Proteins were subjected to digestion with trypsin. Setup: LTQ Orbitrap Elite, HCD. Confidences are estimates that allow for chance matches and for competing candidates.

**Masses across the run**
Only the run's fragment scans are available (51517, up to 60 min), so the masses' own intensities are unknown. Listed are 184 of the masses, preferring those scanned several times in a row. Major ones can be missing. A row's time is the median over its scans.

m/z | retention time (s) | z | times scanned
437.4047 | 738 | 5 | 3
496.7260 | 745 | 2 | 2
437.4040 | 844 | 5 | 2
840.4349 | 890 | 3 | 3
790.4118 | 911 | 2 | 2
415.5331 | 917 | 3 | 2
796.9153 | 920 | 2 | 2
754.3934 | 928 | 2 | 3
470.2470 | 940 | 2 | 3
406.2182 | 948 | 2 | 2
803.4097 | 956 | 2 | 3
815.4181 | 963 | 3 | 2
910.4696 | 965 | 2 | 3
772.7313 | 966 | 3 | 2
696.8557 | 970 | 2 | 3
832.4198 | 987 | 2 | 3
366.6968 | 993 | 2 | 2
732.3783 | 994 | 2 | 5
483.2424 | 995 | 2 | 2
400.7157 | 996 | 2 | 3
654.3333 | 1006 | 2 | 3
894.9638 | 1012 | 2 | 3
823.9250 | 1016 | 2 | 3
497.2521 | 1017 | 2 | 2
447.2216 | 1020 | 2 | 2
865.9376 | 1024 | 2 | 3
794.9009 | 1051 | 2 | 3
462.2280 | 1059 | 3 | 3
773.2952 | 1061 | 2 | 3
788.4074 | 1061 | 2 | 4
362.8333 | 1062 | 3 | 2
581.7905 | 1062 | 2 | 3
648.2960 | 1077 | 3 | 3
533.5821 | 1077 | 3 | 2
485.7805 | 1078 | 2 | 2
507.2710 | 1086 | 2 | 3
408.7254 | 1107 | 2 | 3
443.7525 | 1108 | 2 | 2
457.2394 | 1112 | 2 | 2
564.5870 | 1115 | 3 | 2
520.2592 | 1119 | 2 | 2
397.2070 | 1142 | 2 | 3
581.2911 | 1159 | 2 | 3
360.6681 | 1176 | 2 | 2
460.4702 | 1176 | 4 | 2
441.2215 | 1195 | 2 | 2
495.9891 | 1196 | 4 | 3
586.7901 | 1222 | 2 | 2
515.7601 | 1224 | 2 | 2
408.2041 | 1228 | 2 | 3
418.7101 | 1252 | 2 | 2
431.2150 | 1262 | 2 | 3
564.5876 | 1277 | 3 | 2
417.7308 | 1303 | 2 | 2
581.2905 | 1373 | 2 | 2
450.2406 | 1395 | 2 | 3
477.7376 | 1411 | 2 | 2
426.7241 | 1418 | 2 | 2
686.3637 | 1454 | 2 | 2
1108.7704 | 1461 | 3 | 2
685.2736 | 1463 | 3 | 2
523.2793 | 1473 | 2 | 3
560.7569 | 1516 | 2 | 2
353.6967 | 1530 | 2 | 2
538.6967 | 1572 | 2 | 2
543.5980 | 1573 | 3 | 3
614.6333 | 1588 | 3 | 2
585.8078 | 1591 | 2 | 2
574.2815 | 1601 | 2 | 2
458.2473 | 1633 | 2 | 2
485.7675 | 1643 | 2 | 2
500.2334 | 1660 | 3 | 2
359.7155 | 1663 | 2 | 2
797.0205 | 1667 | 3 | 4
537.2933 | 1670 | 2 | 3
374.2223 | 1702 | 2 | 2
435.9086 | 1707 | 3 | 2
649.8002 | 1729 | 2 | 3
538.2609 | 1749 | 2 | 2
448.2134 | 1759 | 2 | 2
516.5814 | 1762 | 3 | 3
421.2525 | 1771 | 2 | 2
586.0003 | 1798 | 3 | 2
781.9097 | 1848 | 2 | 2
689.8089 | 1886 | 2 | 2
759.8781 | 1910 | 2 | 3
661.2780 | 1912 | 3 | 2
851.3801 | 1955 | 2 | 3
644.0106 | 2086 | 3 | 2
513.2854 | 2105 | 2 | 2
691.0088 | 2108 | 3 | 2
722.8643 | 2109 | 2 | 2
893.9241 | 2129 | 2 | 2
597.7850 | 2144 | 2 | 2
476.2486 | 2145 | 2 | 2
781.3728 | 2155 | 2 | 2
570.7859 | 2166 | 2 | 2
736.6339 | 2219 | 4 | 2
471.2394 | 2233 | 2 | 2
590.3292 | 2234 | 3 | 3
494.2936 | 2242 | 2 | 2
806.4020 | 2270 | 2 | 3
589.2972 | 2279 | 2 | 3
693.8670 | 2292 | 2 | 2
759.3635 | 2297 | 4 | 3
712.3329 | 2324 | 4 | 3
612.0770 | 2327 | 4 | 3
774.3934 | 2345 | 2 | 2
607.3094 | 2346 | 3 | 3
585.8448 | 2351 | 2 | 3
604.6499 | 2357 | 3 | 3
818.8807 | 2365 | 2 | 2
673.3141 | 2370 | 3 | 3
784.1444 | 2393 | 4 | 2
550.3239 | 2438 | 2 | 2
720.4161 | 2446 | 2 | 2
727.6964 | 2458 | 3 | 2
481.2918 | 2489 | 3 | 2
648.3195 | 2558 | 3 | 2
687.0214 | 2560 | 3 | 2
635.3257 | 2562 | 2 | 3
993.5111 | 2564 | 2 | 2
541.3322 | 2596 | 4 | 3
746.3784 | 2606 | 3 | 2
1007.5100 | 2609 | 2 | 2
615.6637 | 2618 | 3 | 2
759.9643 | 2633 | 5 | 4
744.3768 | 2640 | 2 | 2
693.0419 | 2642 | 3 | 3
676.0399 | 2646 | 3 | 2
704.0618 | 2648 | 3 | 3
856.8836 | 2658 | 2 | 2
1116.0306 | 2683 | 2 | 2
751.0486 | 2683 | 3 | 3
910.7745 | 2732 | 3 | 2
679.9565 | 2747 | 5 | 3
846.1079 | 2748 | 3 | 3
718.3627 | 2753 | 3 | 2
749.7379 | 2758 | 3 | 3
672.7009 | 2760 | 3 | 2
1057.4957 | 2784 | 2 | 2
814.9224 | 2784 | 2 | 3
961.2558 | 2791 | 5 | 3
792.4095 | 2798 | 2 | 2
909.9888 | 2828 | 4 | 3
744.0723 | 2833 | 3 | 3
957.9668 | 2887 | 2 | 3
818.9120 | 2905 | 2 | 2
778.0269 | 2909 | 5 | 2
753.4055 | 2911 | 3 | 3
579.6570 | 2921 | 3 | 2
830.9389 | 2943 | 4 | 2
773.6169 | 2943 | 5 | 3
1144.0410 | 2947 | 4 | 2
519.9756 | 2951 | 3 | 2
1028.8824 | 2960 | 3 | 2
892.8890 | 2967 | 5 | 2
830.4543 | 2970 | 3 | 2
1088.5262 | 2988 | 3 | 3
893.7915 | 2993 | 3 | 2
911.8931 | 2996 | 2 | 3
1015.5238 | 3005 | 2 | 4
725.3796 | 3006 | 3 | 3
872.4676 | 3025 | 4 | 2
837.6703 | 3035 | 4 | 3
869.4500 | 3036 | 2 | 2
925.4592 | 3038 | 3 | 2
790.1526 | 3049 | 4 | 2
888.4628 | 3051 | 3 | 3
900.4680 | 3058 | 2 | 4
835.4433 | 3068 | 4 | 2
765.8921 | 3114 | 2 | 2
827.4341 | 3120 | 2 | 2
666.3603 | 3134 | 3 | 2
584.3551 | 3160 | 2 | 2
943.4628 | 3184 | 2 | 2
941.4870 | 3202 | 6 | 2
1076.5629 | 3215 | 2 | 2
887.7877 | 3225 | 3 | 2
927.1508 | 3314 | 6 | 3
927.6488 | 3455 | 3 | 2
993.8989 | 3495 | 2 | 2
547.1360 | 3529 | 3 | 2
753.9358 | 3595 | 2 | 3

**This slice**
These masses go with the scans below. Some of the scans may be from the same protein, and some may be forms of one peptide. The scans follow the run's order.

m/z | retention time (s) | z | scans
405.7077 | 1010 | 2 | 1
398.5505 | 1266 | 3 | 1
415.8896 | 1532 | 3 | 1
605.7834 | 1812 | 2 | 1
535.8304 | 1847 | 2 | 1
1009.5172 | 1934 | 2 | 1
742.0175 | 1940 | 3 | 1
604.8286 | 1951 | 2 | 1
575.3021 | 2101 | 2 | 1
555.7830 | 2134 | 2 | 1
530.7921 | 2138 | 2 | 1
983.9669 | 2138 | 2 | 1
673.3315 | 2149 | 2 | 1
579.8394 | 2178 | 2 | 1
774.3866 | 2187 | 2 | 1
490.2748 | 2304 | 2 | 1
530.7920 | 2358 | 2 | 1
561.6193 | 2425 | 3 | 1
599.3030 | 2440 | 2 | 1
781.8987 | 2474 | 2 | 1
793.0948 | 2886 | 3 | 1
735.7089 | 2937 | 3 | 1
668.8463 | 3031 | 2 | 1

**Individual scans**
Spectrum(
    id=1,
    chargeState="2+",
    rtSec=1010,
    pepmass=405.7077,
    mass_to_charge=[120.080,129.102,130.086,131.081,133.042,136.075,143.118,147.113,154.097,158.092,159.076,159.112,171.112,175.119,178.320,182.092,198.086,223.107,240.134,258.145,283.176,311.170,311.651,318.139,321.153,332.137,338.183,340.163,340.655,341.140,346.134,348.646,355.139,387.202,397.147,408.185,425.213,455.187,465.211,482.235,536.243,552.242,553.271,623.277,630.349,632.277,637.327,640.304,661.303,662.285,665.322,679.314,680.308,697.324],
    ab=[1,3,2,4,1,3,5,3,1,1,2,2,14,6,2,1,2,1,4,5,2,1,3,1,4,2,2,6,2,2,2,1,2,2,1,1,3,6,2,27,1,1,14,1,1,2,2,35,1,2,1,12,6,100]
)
Fragment matches: internal-SA-CO 131.081 | Y immonium 136.075 | a2 143.118 | y1-NH3 158.092 | internal-SA 159.076 | b2 171.112 | y1 175.119 | b3-H2O 240.134 | b3 258.145 | b4-H2O 311.170 | y6-H2O 2+ 311.651 | y2-NH3 321.153 | y2 338.183 | y7-H2O 2+ 340.163 | y7-NH3 2+ 340.655 | y3-NH3 408.185 | y3 425.213 | y4-NH3 465.211 | y4 482.235 | y5-NH3 536.243 | y5 553.271 | y6-NH3 623.277 | y6 640.304 | y7-H2O 679.314 | y7 697.324
Suggested sequence: IGSAGSYR - 99%

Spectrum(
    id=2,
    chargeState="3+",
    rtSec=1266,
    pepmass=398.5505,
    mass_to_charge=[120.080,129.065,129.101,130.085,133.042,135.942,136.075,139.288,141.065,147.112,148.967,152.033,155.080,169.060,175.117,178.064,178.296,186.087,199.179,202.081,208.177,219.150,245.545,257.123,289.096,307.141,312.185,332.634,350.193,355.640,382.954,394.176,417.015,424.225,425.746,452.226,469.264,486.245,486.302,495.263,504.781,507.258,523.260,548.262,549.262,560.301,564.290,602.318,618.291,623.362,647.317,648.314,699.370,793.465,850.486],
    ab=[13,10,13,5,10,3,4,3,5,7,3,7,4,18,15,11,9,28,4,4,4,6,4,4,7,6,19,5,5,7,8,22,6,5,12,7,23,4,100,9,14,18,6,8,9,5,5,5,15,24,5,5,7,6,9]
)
Fragment matches: b2-NH3 169.060 | y1 175.117 | b2 186.087 | internal-SGG 202.081 | b3 257.123 | y5 2+ 312.185 | y8 2+ 425.746 | y9 2+ 469.264 | y4 486.302 | y10 2+ 504.781 | y11-NH3 2+ 560.301 | y5 623.362 | y7 793.465 | y8 850.486
Suggested sequence: GQASGGLHPITR - 99%

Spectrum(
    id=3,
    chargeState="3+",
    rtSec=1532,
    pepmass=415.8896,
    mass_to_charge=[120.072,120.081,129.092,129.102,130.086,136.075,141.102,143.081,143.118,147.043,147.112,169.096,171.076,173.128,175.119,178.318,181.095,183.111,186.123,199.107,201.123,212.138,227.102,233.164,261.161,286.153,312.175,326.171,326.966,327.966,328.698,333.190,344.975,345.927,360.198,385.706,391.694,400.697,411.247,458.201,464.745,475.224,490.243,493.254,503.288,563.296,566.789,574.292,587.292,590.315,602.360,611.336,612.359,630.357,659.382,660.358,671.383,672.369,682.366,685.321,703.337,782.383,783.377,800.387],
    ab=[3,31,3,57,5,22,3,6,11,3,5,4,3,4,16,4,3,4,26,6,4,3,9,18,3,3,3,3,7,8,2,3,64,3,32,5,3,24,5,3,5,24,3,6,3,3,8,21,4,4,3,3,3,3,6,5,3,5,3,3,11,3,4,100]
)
Fragment matches: F immonium 120.081 | y1 175.119 | internal-GK 186.123 | internal-PE-CO 199.107 | internal-PE 227.102 | a2 233.164 | b2 261.161 | y2-NH3 286.153 | internal-PEV 326.171 | internal-FGK 333.190 | y3 360.198 | y7-H2O 2+ 391.694 | y7 2+ 400.697 | y4-NH3 458.201 | y8 2+ 464.745 | y4 475.224 | y9 2+ 493.254 | y10 2+ 566.789 | y5 574.292 | b6 672.369 | y6-H2O 685.321 | y6 703.337 | y7-H2O 782.383 | y7 800.387
Suggested sequence: LFGKPEVN[+0.9840]GQR - 99%

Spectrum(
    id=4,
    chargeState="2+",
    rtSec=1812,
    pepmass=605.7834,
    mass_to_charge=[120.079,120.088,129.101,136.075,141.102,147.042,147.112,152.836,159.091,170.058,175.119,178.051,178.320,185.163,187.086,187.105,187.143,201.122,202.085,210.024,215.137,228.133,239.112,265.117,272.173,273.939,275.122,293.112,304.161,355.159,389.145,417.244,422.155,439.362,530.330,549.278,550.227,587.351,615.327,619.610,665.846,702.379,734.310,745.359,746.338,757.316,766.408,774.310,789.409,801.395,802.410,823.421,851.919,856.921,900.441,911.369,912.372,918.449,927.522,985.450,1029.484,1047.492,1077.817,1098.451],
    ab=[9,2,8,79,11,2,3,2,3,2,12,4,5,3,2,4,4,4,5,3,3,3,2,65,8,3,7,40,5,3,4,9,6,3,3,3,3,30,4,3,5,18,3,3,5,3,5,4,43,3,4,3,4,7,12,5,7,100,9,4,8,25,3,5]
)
Fragment matches: Y immonium 136.075 | y1 175.119 | a2 265.117 | b2 293.112 | y2 304.161 | y3 417.244 | b3 422.155 | y4 530.330 | y5 587.351 | y6 702.379 | y7 789.409 | y8-H2O 900.441 | y8 918.449 | y9-H2O 1029.484 | y9 1047.492
Suggested sequence: YEESDGLLER - 99%

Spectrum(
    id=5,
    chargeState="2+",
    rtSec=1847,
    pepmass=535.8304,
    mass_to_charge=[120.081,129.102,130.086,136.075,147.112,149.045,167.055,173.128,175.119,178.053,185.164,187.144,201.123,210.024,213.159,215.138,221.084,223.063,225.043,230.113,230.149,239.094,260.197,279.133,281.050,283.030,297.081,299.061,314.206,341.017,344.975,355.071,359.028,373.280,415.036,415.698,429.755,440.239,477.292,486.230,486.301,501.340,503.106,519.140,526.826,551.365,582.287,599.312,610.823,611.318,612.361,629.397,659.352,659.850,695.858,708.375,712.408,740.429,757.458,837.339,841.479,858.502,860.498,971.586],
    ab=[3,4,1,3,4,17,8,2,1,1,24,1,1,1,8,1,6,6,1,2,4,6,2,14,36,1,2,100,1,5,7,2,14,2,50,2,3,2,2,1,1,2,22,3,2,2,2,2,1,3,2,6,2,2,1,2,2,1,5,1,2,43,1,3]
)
Fragment matches: y1-H2O 129.102 | y1-NH3 130.086 | y1 147.112 | a2 185.164 | b2 213.159 | y2 260.197 | b3 314.206 | y3 373.280 | y7 2+ 429.755 | y8-H2O 2+ 477.292 | internal-TQQQ 486.230 | y8 2+ 486.301 | y4 501.340 | precursor-H2O 2+ 526.826 | y5 629.397 | y6-NH3 740.429 | y6 757.458 | y7-NH3 841.479 | y7 858.502 | y8 971.586
Suggested sequence: VITQQQLLK - 99%

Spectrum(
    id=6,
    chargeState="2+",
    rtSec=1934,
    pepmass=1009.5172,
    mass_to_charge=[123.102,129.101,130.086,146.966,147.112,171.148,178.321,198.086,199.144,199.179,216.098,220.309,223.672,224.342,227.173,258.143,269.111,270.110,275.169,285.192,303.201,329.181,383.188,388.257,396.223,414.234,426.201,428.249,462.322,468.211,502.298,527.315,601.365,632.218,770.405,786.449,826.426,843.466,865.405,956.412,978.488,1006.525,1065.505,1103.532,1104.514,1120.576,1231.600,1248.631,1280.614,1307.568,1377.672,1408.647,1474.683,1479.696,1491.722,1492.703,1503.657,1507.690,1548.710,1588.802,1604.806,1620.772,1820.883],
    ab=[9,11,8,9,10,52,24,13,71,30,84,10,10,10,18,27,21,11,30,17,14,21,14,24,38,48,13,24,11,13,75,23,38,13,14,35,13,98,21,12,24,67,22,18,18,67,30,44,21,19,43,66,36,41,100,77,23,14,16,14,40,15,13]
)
Fragment matches: y1-H2O 129.101 | y1-NH3 130.086 | y1 147.112 | a2 171.148 | internal-SQ-H2O 198.086 | b2 199.144 | internal-SQ 216.098 | y2-NH3 258.143 | y2 275.169 | internal-SQI 329.181 | y3 388.257 | b4-H2O 396.223 | b4 414.234 | internal-VSQI 428.249 | y4 502.298 | b5 527.315 | y5 601.365 | b7 770.405 | y7 786.449 | y8 843.466 | y9 1006.525 | y10-NH3 1103.532 | y10 1120.576 | y11-NH3 1231.600 | y11 1248.631 | y12 1377.672 | y13-NH3 1474.683 | y13 1491.722 | y14 1604.806
Suggested sequence: VVSQINEQNYGGQVNLQK - 99%

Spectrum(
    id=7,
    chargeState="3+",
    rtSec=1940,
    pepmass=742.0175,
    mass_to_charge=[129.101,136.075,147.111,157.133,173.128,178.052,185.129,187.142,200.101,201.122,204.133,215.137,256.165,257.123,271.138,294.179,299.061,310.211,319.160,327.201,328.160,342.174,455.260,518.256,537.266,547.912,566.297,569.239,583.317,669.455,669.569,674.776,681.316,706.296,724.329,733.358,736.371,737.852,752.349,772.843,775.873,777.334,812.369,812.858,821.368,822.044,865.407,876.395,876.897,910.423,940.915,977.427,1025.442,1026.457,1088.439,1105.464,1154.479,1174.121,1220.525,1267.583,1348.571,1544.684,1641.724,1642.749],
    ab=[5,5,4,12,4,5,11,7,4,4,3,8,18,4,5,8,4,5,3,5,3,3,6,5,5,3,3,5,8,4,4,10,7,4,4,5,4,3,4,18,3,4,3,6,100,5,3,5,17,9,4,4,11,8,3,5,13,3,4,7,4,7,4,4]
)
Fragment matches: y1-H2O 129.101 | y1 147.111 | a2 157.133 | b2 185.129 | internal-AQ 200.101 | b3 256.165 | internal-QQ 257.123 | internal-AAQ 271.138 | y2 294.179 | b4 327.201 | internal-AQQ 328.160 | b5 455.260 | internal-PPGGLD 537.266 | b6-NH3 566.297 | y4 569.239 | b6 583.317 | y5 706.296 | y13 2+ 724.329 | y14 2+ 772.843 | y6 777.334 | y15-H2O 2+ 812.369 | y15-NH3 2+ 812.858 | y15 2+ 821.368 | y16-H2O 2+ 876.395 | y16-NH3 2+ 876.897 | y17-NH3 2+ 940.915 | y8 977.427 | y9-NH3 1088.439 | y9 1105.464 | y14 1544.684 | y15 1641.724
Suggested sequence: ALAAQQPPGGLDQAEAHC[+57.0215]DFK - 99%

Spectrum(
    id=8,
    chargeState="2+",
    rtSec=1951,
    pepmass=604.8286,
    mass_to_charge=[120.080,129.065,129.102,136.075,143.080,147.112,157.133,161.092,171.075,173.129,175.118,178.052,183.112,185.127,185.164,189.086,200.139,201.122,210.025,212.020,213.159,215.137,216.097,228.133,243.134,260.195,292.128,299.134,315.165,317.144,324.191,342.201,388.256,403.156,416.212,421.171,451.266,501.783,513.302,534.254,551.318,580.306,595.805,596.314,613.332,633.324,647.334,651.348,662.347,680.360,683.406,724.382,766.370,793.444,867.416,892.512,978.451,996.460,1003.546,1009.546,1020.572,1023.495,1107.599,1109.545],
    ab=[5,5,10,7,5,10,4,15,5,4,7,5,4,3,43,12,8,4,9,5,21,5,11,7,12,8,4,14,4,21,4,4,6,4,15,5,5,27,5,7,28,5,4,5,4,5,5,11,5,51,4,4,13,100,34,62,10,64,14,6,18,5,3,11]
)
Fragment matches: y1-H2O 129.102 | Y immonium 136.075 | y1 147.112 | a2 161.092 | b2-H2O 171.075 | internal-VI-CO 185.164 | b2 189.086 | internal-QV-CO 200.139 | internal-VI 213.159 | internal-IE-CO 215.137 | internal-SQ 216.097 | internal-QV 228.133 | internal-IE 243.134 | y2 260.195 | internal-YQ 292.128 | b3-H2O 299.134 | internal-SQV 315.165 | b3 317.144 | internal-VIE-H2O 324.191 | internal-VIE 342.201 | y3 388.256 | b4 416.212 | internal-EYQ 421.171 | y8-H2O 2+ 501.783 | internal-IEYQ 534.254 | y4 551.318 | precursor-NH3 2+ 596.314 | y5-H2O 662.347 | y5 680.360 | y6 793.444 | y7 892.512 | y8-NH3 1003.546 | y8 1020.572 | y9 1107.599
Suggested sequence: TSQVIEYQLK - 99%

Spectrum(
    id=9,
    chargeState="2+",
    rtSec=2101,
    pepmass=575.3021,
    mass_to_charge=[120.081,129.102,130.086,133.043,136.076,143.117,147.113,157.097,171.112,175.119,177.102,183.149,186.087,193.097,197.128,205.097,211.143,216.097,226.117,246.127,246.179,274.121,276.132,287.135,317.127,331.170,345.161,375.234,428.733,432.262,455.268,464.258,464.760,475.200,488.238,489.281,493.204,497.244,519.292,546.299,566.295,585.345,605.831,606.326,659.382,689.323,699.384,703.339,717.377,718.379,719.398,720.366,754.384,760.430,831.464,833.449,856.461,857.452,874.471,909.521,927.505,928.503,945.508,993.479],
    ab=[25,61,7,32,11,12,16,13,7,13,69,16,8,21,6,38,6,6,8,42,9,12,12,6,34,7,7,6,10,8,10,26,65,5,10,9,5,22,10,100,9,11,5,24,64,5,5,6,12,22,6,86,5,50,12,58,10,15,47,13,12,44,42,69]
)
Fragment matches: F immonium 120.081 | internal-LG-CO 143.117 | internal-LG 171.112 | y1 175.119 | a2 177.102 | internal-AN 186.087 | b2 205.097 | internal-NT 216.097 | b3 276.132 | internal-ANT 287.135 | y3 375.234 | y8-H2O 2+ 428.733 | y9-H2O 2+ 464.258 | y4 489.281 | y5 546.299 | precursor-H2O 2+ 566.295 | y6 659.382 | y7 760.430 | y8-H2O 856.461 | y8-NH3 857.452 | y8 874.471 | y9-H2O 927.505 | y9 945.508
Suggested sequence: GFANTLGNSLR - 99%

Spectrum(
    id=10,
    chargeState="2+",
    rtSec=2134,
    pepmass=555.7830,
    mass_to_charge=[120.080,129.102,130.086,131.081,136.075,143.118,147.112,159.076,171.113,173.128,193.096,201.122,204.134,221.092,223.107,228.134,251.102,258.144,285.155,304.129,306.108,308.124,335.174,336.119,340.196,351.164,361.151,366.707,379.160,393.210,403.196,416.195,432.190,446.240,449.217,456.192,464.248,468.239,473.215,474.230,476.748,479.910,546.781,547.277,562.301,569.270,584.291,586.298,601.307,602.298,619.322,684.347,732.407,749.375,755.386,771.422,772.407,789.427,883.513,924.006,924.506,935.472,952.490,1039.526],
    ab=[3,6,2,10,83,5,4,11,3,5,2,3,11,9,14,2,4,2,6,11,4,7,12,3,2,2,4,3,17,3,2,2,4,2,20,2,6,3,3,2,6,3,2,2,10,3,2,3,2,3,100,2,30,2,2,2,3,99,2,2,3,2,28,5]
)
Fragment matches: y1-H2O 129.102 | y1-NH3 130.086 | a2 131.081 | Y immonium 136.075 | internal-GI-CO 143.118 | y1 147.112 | b2 159.076 | internal-GI 171.113 | internal-YG-CO 193.096 | y2 204.134 | internal-YG 221.092 | internal-SY-CO 223.107 | internal-LN 228.134 | internal-SY 251.102 | internal-GLN 285.155 | b3-H2O 304.129 | internal-SYG 308.124 | y3 335.174 | a4 351.164 | b4-H2O 361.151 | y7 2+ 366.707 | b4 379.160 | internal-GLNM 416.195 | y4-NH3 432.190 | y4 449.217 | y9-NH3 2+ 468.239 | b5-H2O 474.230 | y9 2+ 476.748 | precursor-H2O 2+ 546.781 | y5 562.301 | y6-NH3 602.298 | y6 619.322 | y7 732.407 | y8-NH3 772.407 | y8 789.427 | y9-NH3 935.472 | y9 952.490 | y10 1039.526
Suggested sequence: ASYGIGLNMGK - 99%

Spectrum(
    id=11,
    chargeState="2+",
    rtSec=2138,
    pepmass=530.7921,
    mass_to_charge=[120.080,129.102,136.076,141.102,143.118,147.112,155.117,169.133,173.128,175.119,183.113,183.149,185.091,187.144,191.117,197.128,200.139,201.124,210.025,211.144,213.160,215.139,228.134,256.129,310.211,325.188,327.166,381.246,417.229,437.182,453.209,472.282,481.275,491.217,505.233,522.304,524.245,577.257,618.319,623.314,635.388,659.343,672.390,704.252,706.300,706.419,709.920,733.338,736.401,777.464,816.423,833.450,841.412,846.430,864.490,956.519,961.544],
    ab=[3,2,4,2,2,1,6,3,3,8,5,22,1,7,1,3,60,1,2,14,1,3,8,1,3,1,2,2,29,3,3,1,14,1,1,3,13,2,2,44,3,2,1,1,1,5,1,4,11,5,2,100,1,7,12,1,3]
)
Fragment matches: Y immonium 136.076 | y1 175.119 | internal-IP-CO 183.149 | a2 200.139 | internal-IP 211.144 | internal-IV 213.160 | b2 228.134 | internal-PIV 310.211 | b3 325.188 | y7 2+ 417.229 | y3 453.209 | y4 524.245 | y5 623.314 | internal-PIVAYD 659.343 | y6 736.401 | y7-NH3 816.423 | y7 833.450
Suggested sequence: NIPIVAYDR - 99%

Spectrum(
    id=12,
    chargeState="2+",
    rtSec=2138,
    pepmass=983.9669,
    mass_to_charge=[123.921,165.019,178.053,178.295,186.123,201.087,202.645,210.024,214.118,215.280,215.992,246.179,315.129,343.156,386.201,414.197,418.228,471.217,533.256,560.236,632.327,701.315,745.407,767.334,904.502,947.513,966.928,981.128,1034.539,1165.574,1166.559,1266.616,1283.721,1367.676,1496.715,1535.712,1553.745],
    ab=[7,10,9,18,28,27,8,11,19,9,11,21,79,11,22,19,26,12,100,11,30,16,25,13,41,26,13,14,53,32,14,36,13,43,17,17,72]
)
Fragment matches: internal-NV-CO 186.123 | b2 201.087 | internal-NV 214.118 | y2 246.179 | b3 315.129 | a4 386.201 | b4 414.197 | y4 418.228 | b5 471.217 | y5 533.256 | y6 632.327 | b7 701.315 | y7 745.407 | y9 947.513 | y10 1034.539 | y11 1165.574 | y12 1266.616 | y13 1367.676 | y14 1496.715 | y15-H2O 1535.712 | y15 1553.745
Suggested sequence: AENVGETTMSTTLVN[+0.9840]GDVK - 99%

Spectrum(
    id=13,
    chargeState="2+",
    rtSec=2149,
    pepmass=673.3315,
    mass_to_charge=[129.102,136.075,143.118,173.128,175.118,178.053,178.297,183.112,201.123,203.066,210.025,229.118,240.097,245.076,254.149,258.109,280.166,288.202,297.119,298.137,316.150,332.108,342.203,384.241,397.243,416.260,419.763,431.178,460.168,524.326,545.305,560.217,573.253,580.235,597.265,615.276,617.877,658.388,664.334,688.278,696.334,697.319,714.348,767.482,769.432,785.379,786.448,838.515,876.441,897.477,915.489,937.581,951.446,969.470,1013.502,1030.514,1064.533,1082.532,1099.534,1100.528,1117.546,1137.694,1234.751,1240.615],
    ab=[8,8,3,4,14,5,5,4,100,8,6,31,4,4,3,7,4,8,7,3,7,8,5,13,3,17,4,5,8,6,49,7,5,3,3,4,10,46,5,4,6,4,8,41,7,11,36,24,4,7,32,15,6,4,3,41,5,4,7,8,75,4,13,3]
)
Fragment matches: y1 175.118 | a2 201.123 | internal-SD 203.066 | b2 229.118 | internal-EQ-H2O 240.097 | internal-DE 245.076 | internal-EQ 258.109 | y2 288.202 | b3-H2O 298.137 | b3 316.150 | internal-SDE 332.108 | y3 416.260 | b4 431.178 | internal-SDEQ 460.168 | y4 545.305 | b5 560.217 | y5 658.388 | b6 688.278 | y6 786.448 | y7-H2O 897.477 | y7 915.489 | y8 1030.514 | y9-H2O 1099.534 | y9-NH3 1100.528 | y9 1117.546
Suggested sequence: DLSDEQIEQLR - 99%
Probably co-isolated: QGQETAVAPSLVAPALNKPK [z=3] - b6 615.276 | b8 785.379 | y8 838.515 | y9 937.581 | y11 1137.694 | y12 1234.751

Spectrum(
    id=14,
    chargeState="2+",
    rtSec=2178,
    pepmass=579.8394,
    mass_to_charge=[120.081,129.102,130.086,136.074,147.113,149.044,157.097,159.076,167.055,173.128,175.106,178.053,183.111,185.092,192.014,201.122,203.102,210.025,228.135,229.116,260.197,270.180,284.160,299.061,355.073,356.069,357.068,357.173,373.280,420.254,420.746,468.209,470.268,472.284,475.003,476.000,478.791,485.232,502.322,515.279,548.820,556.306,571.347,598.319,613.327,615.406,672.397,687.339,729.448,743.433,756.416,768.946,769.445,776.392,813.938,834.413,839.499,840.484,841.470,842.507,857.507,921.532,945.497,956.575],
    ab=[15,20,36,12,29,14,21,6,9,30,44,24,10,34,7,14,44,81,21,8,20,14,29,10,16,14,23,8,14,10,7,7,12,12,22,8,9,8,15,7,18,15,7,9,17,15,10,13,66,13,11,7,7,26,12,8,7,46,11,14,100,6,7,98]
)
Fragment matches: y1-H2O 129.102 | y1-NH3 130.086 | y1 147.113 | internal-TV-CO 173.128 | a2 175.106 | internal-TV-H2O 183.111 | b2-H2O 185.092 | internal-TV 201.122 | b2 203.102 | internal-VQ 228.135 | y2 260.197 | b3-H2O 284.160 | internal-NLE 357.173 | y3 373.280 | y7-H2O 2+ 420.254 | y7-NH3 2+ 420.746 | y8 2+ 478.791 | internal-QNLE 485.232 | y4 502.322 | y5 615.406 | y6 729.448 | y7-H2O 839.499 | y7-NH3 840.484 | y7 857.507 | y8 956.575
Suggested sequence: TTVQNLEIIK - 99%

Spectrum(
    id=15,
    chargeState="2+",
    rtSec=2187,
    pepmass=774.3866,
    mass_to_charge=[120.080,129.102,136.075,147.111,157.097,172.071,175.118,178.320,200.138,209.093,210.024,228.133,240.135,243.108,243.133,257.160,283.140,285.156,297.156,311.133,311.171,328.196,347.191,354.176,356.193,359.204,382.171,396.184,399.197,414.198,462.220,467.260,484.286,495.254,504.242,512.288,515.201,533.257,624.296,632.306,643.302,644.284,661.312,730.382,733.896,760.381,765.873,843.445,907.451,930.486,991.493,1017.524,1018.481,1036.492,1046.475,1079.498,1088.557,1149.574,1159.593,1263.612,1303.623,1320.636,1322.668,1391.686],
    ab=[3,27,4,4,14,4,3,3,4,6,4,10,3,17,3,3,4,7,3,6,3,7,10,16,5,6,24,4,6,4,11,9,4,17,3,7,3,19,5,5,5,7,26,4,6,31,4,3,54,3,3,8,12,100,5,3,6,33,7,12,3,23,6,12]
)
Fragment matches: F immonium 120.080 | a2 129.102 | y1 147.111 | b2 157.097 | internal-GN 172.071 | a3 200.138 | b3 228.133 | internal-AGN 243.108 | internal-IE 243.133 | a4 257.160 | b4 285.156 | y3 347.191 | internal-AGNI 356.193 | b5-NH3 382.171 | b5 399.197 | internal-GNIE 414.198 | y4 462.220 | a6 484.286 | b6-NH3 495.254 | internal-NIEF 504.242 | b6 512.288 | y5 533.257 | b7-NH3 624.296 | y11 2+ 632.306 | y6-H2O 643.302 | y6-NH3 644.284 | y6 661.312 | y7 760.381 | precursor-NH3 2+ 765.873 | y8 907.451 | y9-H2O 1018.481 | y9 1036.492 | y10 1149.574 | y11 1263.612 | y12-NH3 1303.623 | y12 1320.636 | y13 1391.686
Suggested sequence: GVAGNIEFVQADAEK - 99%

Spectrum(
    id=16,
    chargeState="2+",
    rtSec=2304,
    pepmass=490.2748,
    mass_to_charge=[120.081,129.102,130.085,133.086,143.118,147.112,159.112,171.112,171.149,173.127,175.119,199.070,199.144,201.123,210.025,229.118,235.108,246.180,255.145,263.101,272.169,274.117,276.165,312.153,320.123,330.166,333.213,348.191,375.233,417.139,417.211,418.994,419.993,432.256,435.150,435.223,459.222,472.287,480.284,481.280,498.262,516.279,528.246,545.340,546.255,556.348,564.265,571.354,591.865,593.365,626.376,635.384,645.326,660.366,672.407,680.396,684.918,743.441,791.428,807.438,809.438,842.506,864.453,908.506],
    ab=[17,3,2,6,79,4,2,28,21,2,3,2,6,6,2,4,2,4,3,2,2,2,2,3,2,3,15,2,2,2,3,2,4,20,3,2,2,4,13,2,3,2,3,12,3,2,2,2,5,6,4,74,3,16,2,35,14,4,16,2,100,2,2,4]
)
Fragment matches: F immonium 120.081 | y1-H2O 129.102 | y1-NH3 130.085 | a2 143.118 | y1 147.112 | b2 171.112 | internal-SL-CO 173.127 | internal-SL 201.123 | internal-VE 229.118 | internal-FS 235.108 | y2 246.180 | internal-ESL-H2O 312.153 | internal-ESL 330.166 | y3 333.213 | internal-SLF 348.191 | internal-SLFS 435.223 | y4 480.284 | y5 593.365 | y6 680.396 | y7-H2O 791.428 | y7 809.438 | y8 908.506
Suggested sequence: AVESLFSVK - 99%

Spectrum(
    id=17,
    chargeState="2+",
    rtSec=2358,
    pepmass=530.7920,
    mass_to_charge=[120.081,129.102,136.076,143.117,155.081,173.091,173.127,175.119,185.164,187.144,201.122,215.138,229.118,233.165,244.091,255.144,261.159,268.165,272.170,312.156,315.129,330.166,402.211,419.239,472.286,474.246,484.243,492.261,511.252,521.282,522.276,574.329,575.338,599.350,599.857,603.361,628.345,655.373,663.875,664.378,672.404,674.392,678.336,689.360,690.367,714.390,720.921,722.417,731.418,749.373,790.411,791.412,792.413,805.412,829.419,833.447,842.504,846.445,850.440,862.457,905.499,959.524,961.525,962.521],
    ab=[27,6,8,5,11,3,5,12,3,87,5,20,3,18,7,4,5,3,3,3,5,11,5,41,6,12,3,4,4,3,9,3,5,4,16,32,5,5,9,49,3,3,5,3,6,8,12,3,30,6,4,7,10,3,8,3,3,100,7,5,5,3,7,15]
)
Fragment matches: F immonium 120.081 | y1 175.119 | a2 187.144 | internal-LD-CO 201.122 | b2 215.138 | internal-LD 229.118 | internal-DQ 244.091 | b3-H2O 312.156 | internal-DQA 315.129 | b3 330.166 | y3-NH3 402.211 | y3 419.239 | b5-H2O 511.252 | precursor-NH3 2+ 522.276 | y5 603.361 | y6-NH3 714.390 | y6 731.418 | y7-NH3 829.419 | y7 846.445 | y8 959.524
Suggested sequence: TLDQALPFR - 99%

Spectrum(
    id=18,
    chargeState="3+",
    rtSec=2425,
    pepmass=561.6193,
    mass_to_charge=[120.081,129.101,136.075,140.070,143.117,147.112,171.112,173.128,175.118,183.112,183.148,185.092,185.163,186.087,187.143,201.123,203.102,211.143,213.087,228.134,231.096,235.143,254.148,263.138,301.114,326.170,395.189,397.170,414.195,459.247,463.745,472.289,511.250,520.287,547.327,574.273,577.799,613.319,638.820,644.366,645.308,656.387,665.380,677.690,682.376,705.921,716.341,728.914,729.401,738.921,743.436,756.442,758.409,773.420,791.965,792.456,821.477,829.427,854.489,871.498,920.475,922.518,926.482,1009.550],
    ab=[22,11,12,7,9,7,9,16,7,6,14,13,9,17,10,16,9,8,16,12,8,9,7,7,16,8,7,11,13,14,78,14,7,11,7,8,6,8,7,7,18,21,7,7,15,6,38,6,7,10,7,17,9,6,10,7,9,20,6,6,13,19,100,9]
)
Fragment matches: F immonium 120.081 | y1 175.118 | internal-IP-CO 183.148 | internal-NA 186.087 | a2 203.102 | internal-IP 211.143 | b2-H2O 213.087 | internal-LN 228.134 | b2 231.096 | internal-NAD 301.114 | b3-H2O 326.170 | internal-LNAD 414.195 | y3 459.247 | y8 2+ 463.745 | b5-H2O 511.250 | y9 2+ 520.287 | y4 574.273 | y10 2+ 577.799 | y11 2+ 613.319 | y5 645.308 | y6 716.341 | y7 829.427 | y8 926.482
Suggested sequence: ETLNADIPLAADHFR - 99%

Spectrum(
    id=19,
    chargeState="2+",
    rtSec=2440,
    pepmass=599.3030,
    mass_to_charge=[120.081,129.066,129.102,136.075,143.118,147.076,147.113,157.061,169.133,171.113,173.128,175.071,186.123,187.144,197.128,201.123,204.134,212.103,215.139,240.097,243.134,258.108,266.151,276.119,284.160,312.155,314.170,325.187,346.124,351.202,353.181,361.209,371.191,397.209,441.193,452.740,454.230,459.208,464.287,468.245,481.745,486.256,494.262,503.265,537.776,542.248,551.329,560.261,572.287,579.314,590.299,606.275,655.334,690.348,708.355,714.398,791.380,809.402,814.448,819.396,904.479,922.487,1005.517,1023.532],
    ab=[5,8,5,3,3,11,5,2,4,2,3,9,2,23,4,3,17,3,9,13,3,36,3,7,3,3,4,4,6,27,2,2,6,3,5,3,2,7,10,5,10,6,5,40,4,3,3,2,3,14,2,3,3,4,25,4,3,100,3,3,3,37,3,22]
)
Fragment matches: F immonium 120.081 | y1-H2O 129.102 | a2 147.076 | y1 147.113 | b2-H2O 157.061 | b2 175.071 | y2-H2O 186.123 | internal-TL-CO 187.144 | internal-TL-H2O 197.128 | y2 204.134 | internal-TL 215.139 | b3-H2O 258.108 | b3 276.119 | internal-TED 346.124 | y3 351.202 | b4-H2O 371.191 | y8-H2O 2+ 452.740 | internal-LTED 459.208 | y4 464.287 | y9-H2O 2+ 503.265 | y5 579.314 | precursor-H2O 2+ 590.299 | y6-H2O 690.348 | y6 708.355 | y7 809.402 | y8-H2O 904.479 | y8 922.487 | y9-H2O 1005.517 | y9 1023.532
Suggested sequence: SSTLTEDIFGK - 99%

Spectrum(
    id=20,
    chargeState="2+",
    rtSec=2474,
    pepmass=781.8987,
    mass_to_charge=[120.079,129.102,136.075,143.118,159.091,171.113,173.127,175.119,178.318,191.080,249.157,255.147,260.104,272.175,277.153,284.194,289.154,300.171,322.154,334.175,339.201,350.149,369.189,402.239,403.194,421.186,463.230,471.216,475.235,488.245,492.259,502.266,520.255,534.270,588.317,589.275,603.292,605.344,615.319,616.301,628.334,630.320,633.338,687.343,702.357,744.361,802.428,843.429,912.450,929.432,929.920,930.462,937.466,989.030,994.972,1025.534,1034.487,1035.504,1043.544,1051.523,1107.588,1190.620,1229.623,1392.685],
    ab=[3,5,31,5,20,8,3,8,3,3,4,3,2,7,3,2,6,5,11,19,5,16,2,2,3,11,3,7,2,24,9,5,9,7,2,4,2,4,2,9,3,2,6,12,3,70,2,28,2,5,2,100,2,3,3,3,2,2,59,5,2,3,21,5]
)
Fragment matches: Y immonium 136.075 | a2 143.118 | W immonium 159.091 | b2 171.113 | y1 175.119 | internal-WL-CO 272.175 | internal-WL 300.171 | internal-YW-CO 322.154 | b3 334.175 | internal-YW 350.149 | internal-AYW 421.186 | internal-YWL 463.230 | y4-NH3 471.216 | y4 488.245 | a4 492.259 | b4 520.255 | internal-AYWL 534.270 | a5 605.344 | y11 2+ 615.319 | y5 616.301 | b5 633.338 | y6 687.343 | b6-H2O 702.357 | y7 744.361 | y8 843.429 | y9-H2O 912.450 | y9 930.462 | y10-H2O 1025.534 | y10 1043.544 | y11 1229.623 | y12 1392.685
Suggested sequence: VAYWLSVGAQPSER - 99%

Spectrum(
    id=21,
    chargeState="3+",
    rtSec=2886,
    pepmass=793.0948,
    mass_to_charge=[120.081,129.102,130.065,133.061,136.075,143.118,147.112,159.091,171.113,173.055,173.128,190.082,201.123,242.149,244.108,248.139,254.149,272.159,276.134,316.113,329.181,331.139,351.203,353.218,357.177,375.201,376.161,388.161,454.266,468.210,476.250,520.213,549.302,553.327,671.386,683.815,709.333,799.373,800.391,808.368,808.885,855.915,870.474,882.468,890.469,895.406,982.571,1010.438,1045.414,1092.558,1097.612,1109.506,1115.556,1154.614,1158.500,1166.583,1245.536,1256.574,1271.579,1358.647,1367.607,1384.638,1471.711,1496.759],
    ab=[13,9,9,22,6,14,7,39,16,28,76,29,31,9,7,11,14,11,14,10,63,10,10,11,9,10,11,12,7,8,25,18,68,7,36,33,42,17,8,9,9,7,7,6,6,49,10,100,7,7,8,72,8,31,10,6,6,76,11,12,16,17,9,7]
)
Fragment matches: y1-H2O 129.102 | y1 147.112 | a3 329.181 | b3 357.177 | b4-NH3 468.210 | y10 2+ 549.302 | y17 2+ 890.469 | y9 982.571 | b10-H2O 1092.558 | y10 1097.612 | y11 1154.614 | y14 1496.759
Suggested sequence: QDLQIVAINDLGDSSINAHLLK - 90%
Probably co-isolated: SIQFVDWC[+57.0215]PTGFK [z=2] - b2 201.123 | y3 351.203 | b4 476.250 | y6 709.333 | y7 895.406 | y8 1010.438 | y9 1109.506 | y10 1256.574 | y11 1384.638

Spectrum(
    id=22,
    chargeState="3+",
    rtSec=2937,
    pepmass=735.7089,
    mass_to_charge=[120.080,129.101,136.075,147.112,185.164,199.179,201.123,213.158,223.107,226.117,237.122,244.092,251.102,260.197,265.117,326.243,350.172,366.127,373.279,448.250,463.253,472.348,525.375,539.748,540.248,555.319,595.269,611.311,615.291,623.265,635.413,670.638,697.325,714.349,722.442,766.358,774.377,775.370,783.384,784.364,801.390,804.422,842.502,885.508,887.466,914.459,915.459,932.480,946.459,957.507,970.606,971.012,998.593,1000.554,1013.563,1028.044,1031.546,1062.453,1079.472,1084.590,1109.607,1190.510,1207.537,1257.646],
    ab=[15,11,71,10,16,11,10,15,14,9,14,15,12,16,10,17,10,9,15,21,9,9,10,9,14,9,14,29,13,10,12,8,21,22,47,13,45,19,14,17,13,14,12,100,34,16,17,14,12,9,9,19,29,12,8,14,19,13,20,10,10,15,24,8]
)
Fragment matches: F immonium 120.080 | y1-H2O 129.101 | Y immonium 136.075 | y1 147.112 | internal-VL-CO 185.164 | internal-VL 213.158 | internal-SY-CO 223.107 | internal-DQ 244.092 | internal-SY 251.102 | y2 260.197 | internal-VLL 326.243 | internal-VSY 350.172 | internal-SYD 366.127 | y3 373.279 | internal-SYVL 463.253 | y4 472.348 | b9 2+ 540.248 | y9-NH3 2+ 555.319 | b10-H2O 2+ 595.269 | b5 615.291 | y5 635.413 | b6-NH3 697.325 | b6 714.349 | y6 722.442 | b7-H2O 783.384 | b7-NH3 784.364 | b7 801.390 | y7 885.508 | y8 998.593 | b9-NH3 1062.453 | b9 1079.472 | y9-NH3 1109.607 | b10-NH3 1190.510 | b10 1207.537
Suggested sequence: QTTHFVSYDQLYSYVLLK - 99%

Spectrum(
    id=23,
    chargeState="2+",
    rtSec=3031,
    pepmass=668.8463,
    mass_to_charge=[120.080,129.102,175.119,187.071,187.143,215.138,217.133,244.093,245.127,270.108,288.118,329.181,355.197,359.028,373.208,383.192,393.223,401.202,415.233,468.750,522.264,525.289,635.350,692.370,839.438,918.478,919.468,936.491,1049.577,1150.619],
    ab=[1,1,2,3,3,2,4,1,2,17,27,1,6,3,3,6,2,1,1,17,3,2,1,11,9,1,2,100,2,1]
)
Fragment matches: F immonium 120.080 | y1 175.119 | b2 187.071 | internal-TL-CO 187.143 | internal-TL 215.138 | internal-PF-CO 217.133 | internal-PF 245.127 | b3-H2O 270.108 | b3 288.118 | a4 373.208 | b4-H2O 383.192 | y3 393.223 | b4 401.202 | internal-LPFG 415.233 | y8 2+ 468.750 | y4 522.264 | y9 2+ 525.289 | y5 635.350 | y6 692.370 | y7 839.438 | y8-H2O 918.478 | y8-NH3 919.468 | y8 936.491 | y9 1049.577 | y10 1150.619
Suggested sequence: ADTLPFGLEAFR - 99%

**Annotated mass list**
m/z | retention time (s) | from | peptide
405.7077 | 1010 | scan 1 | IGSAGSYR
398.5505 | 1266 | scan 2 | GQASGGLHPITR
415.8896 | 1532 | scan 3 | LFGKPEVN[+0.9840]GQR
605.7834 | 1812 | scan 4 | YEESDGLLER
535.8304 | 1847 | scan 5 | VITQQQLLK
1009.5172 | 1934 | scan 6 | VVSQINEQNYGGQVNLQK
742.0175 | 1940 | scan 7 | ALAAQQPPGGLDQAEAHC[+57.0215]DFK
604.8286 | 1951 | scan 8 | TSQVIEYQLK
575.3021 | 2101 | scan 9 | GFANTLGNSLR
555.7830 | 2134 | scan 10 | ASYGIGLNMGK
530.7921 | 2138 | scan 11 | NIPIVAYDR
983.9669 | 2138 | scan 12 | AENVGETTMSTTLVN[+0.9840]GDVK
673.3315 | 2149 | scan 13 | DLSDEQIEQLR
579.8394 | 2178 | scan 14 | TTVQNLEIIK
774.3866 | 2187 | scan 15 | GVAGNIEFVQADAEK
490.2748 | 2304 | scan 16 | AVESLFSVK
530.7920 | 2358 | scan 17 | TLDQALPFR
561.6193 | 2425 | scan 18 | ETLNADIPLAADHFR
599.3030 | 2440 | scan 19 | SSTLTEDIFGK
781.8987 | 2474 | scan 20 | VAYWLSVGAQPSER
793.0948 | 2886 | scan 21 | QDLQIVAINDLGDSSINAHLLK
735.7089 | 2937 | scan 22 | QTTHFVSYDQLYSYVLLK
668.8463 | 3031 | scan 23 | ADTLPFGLEAFR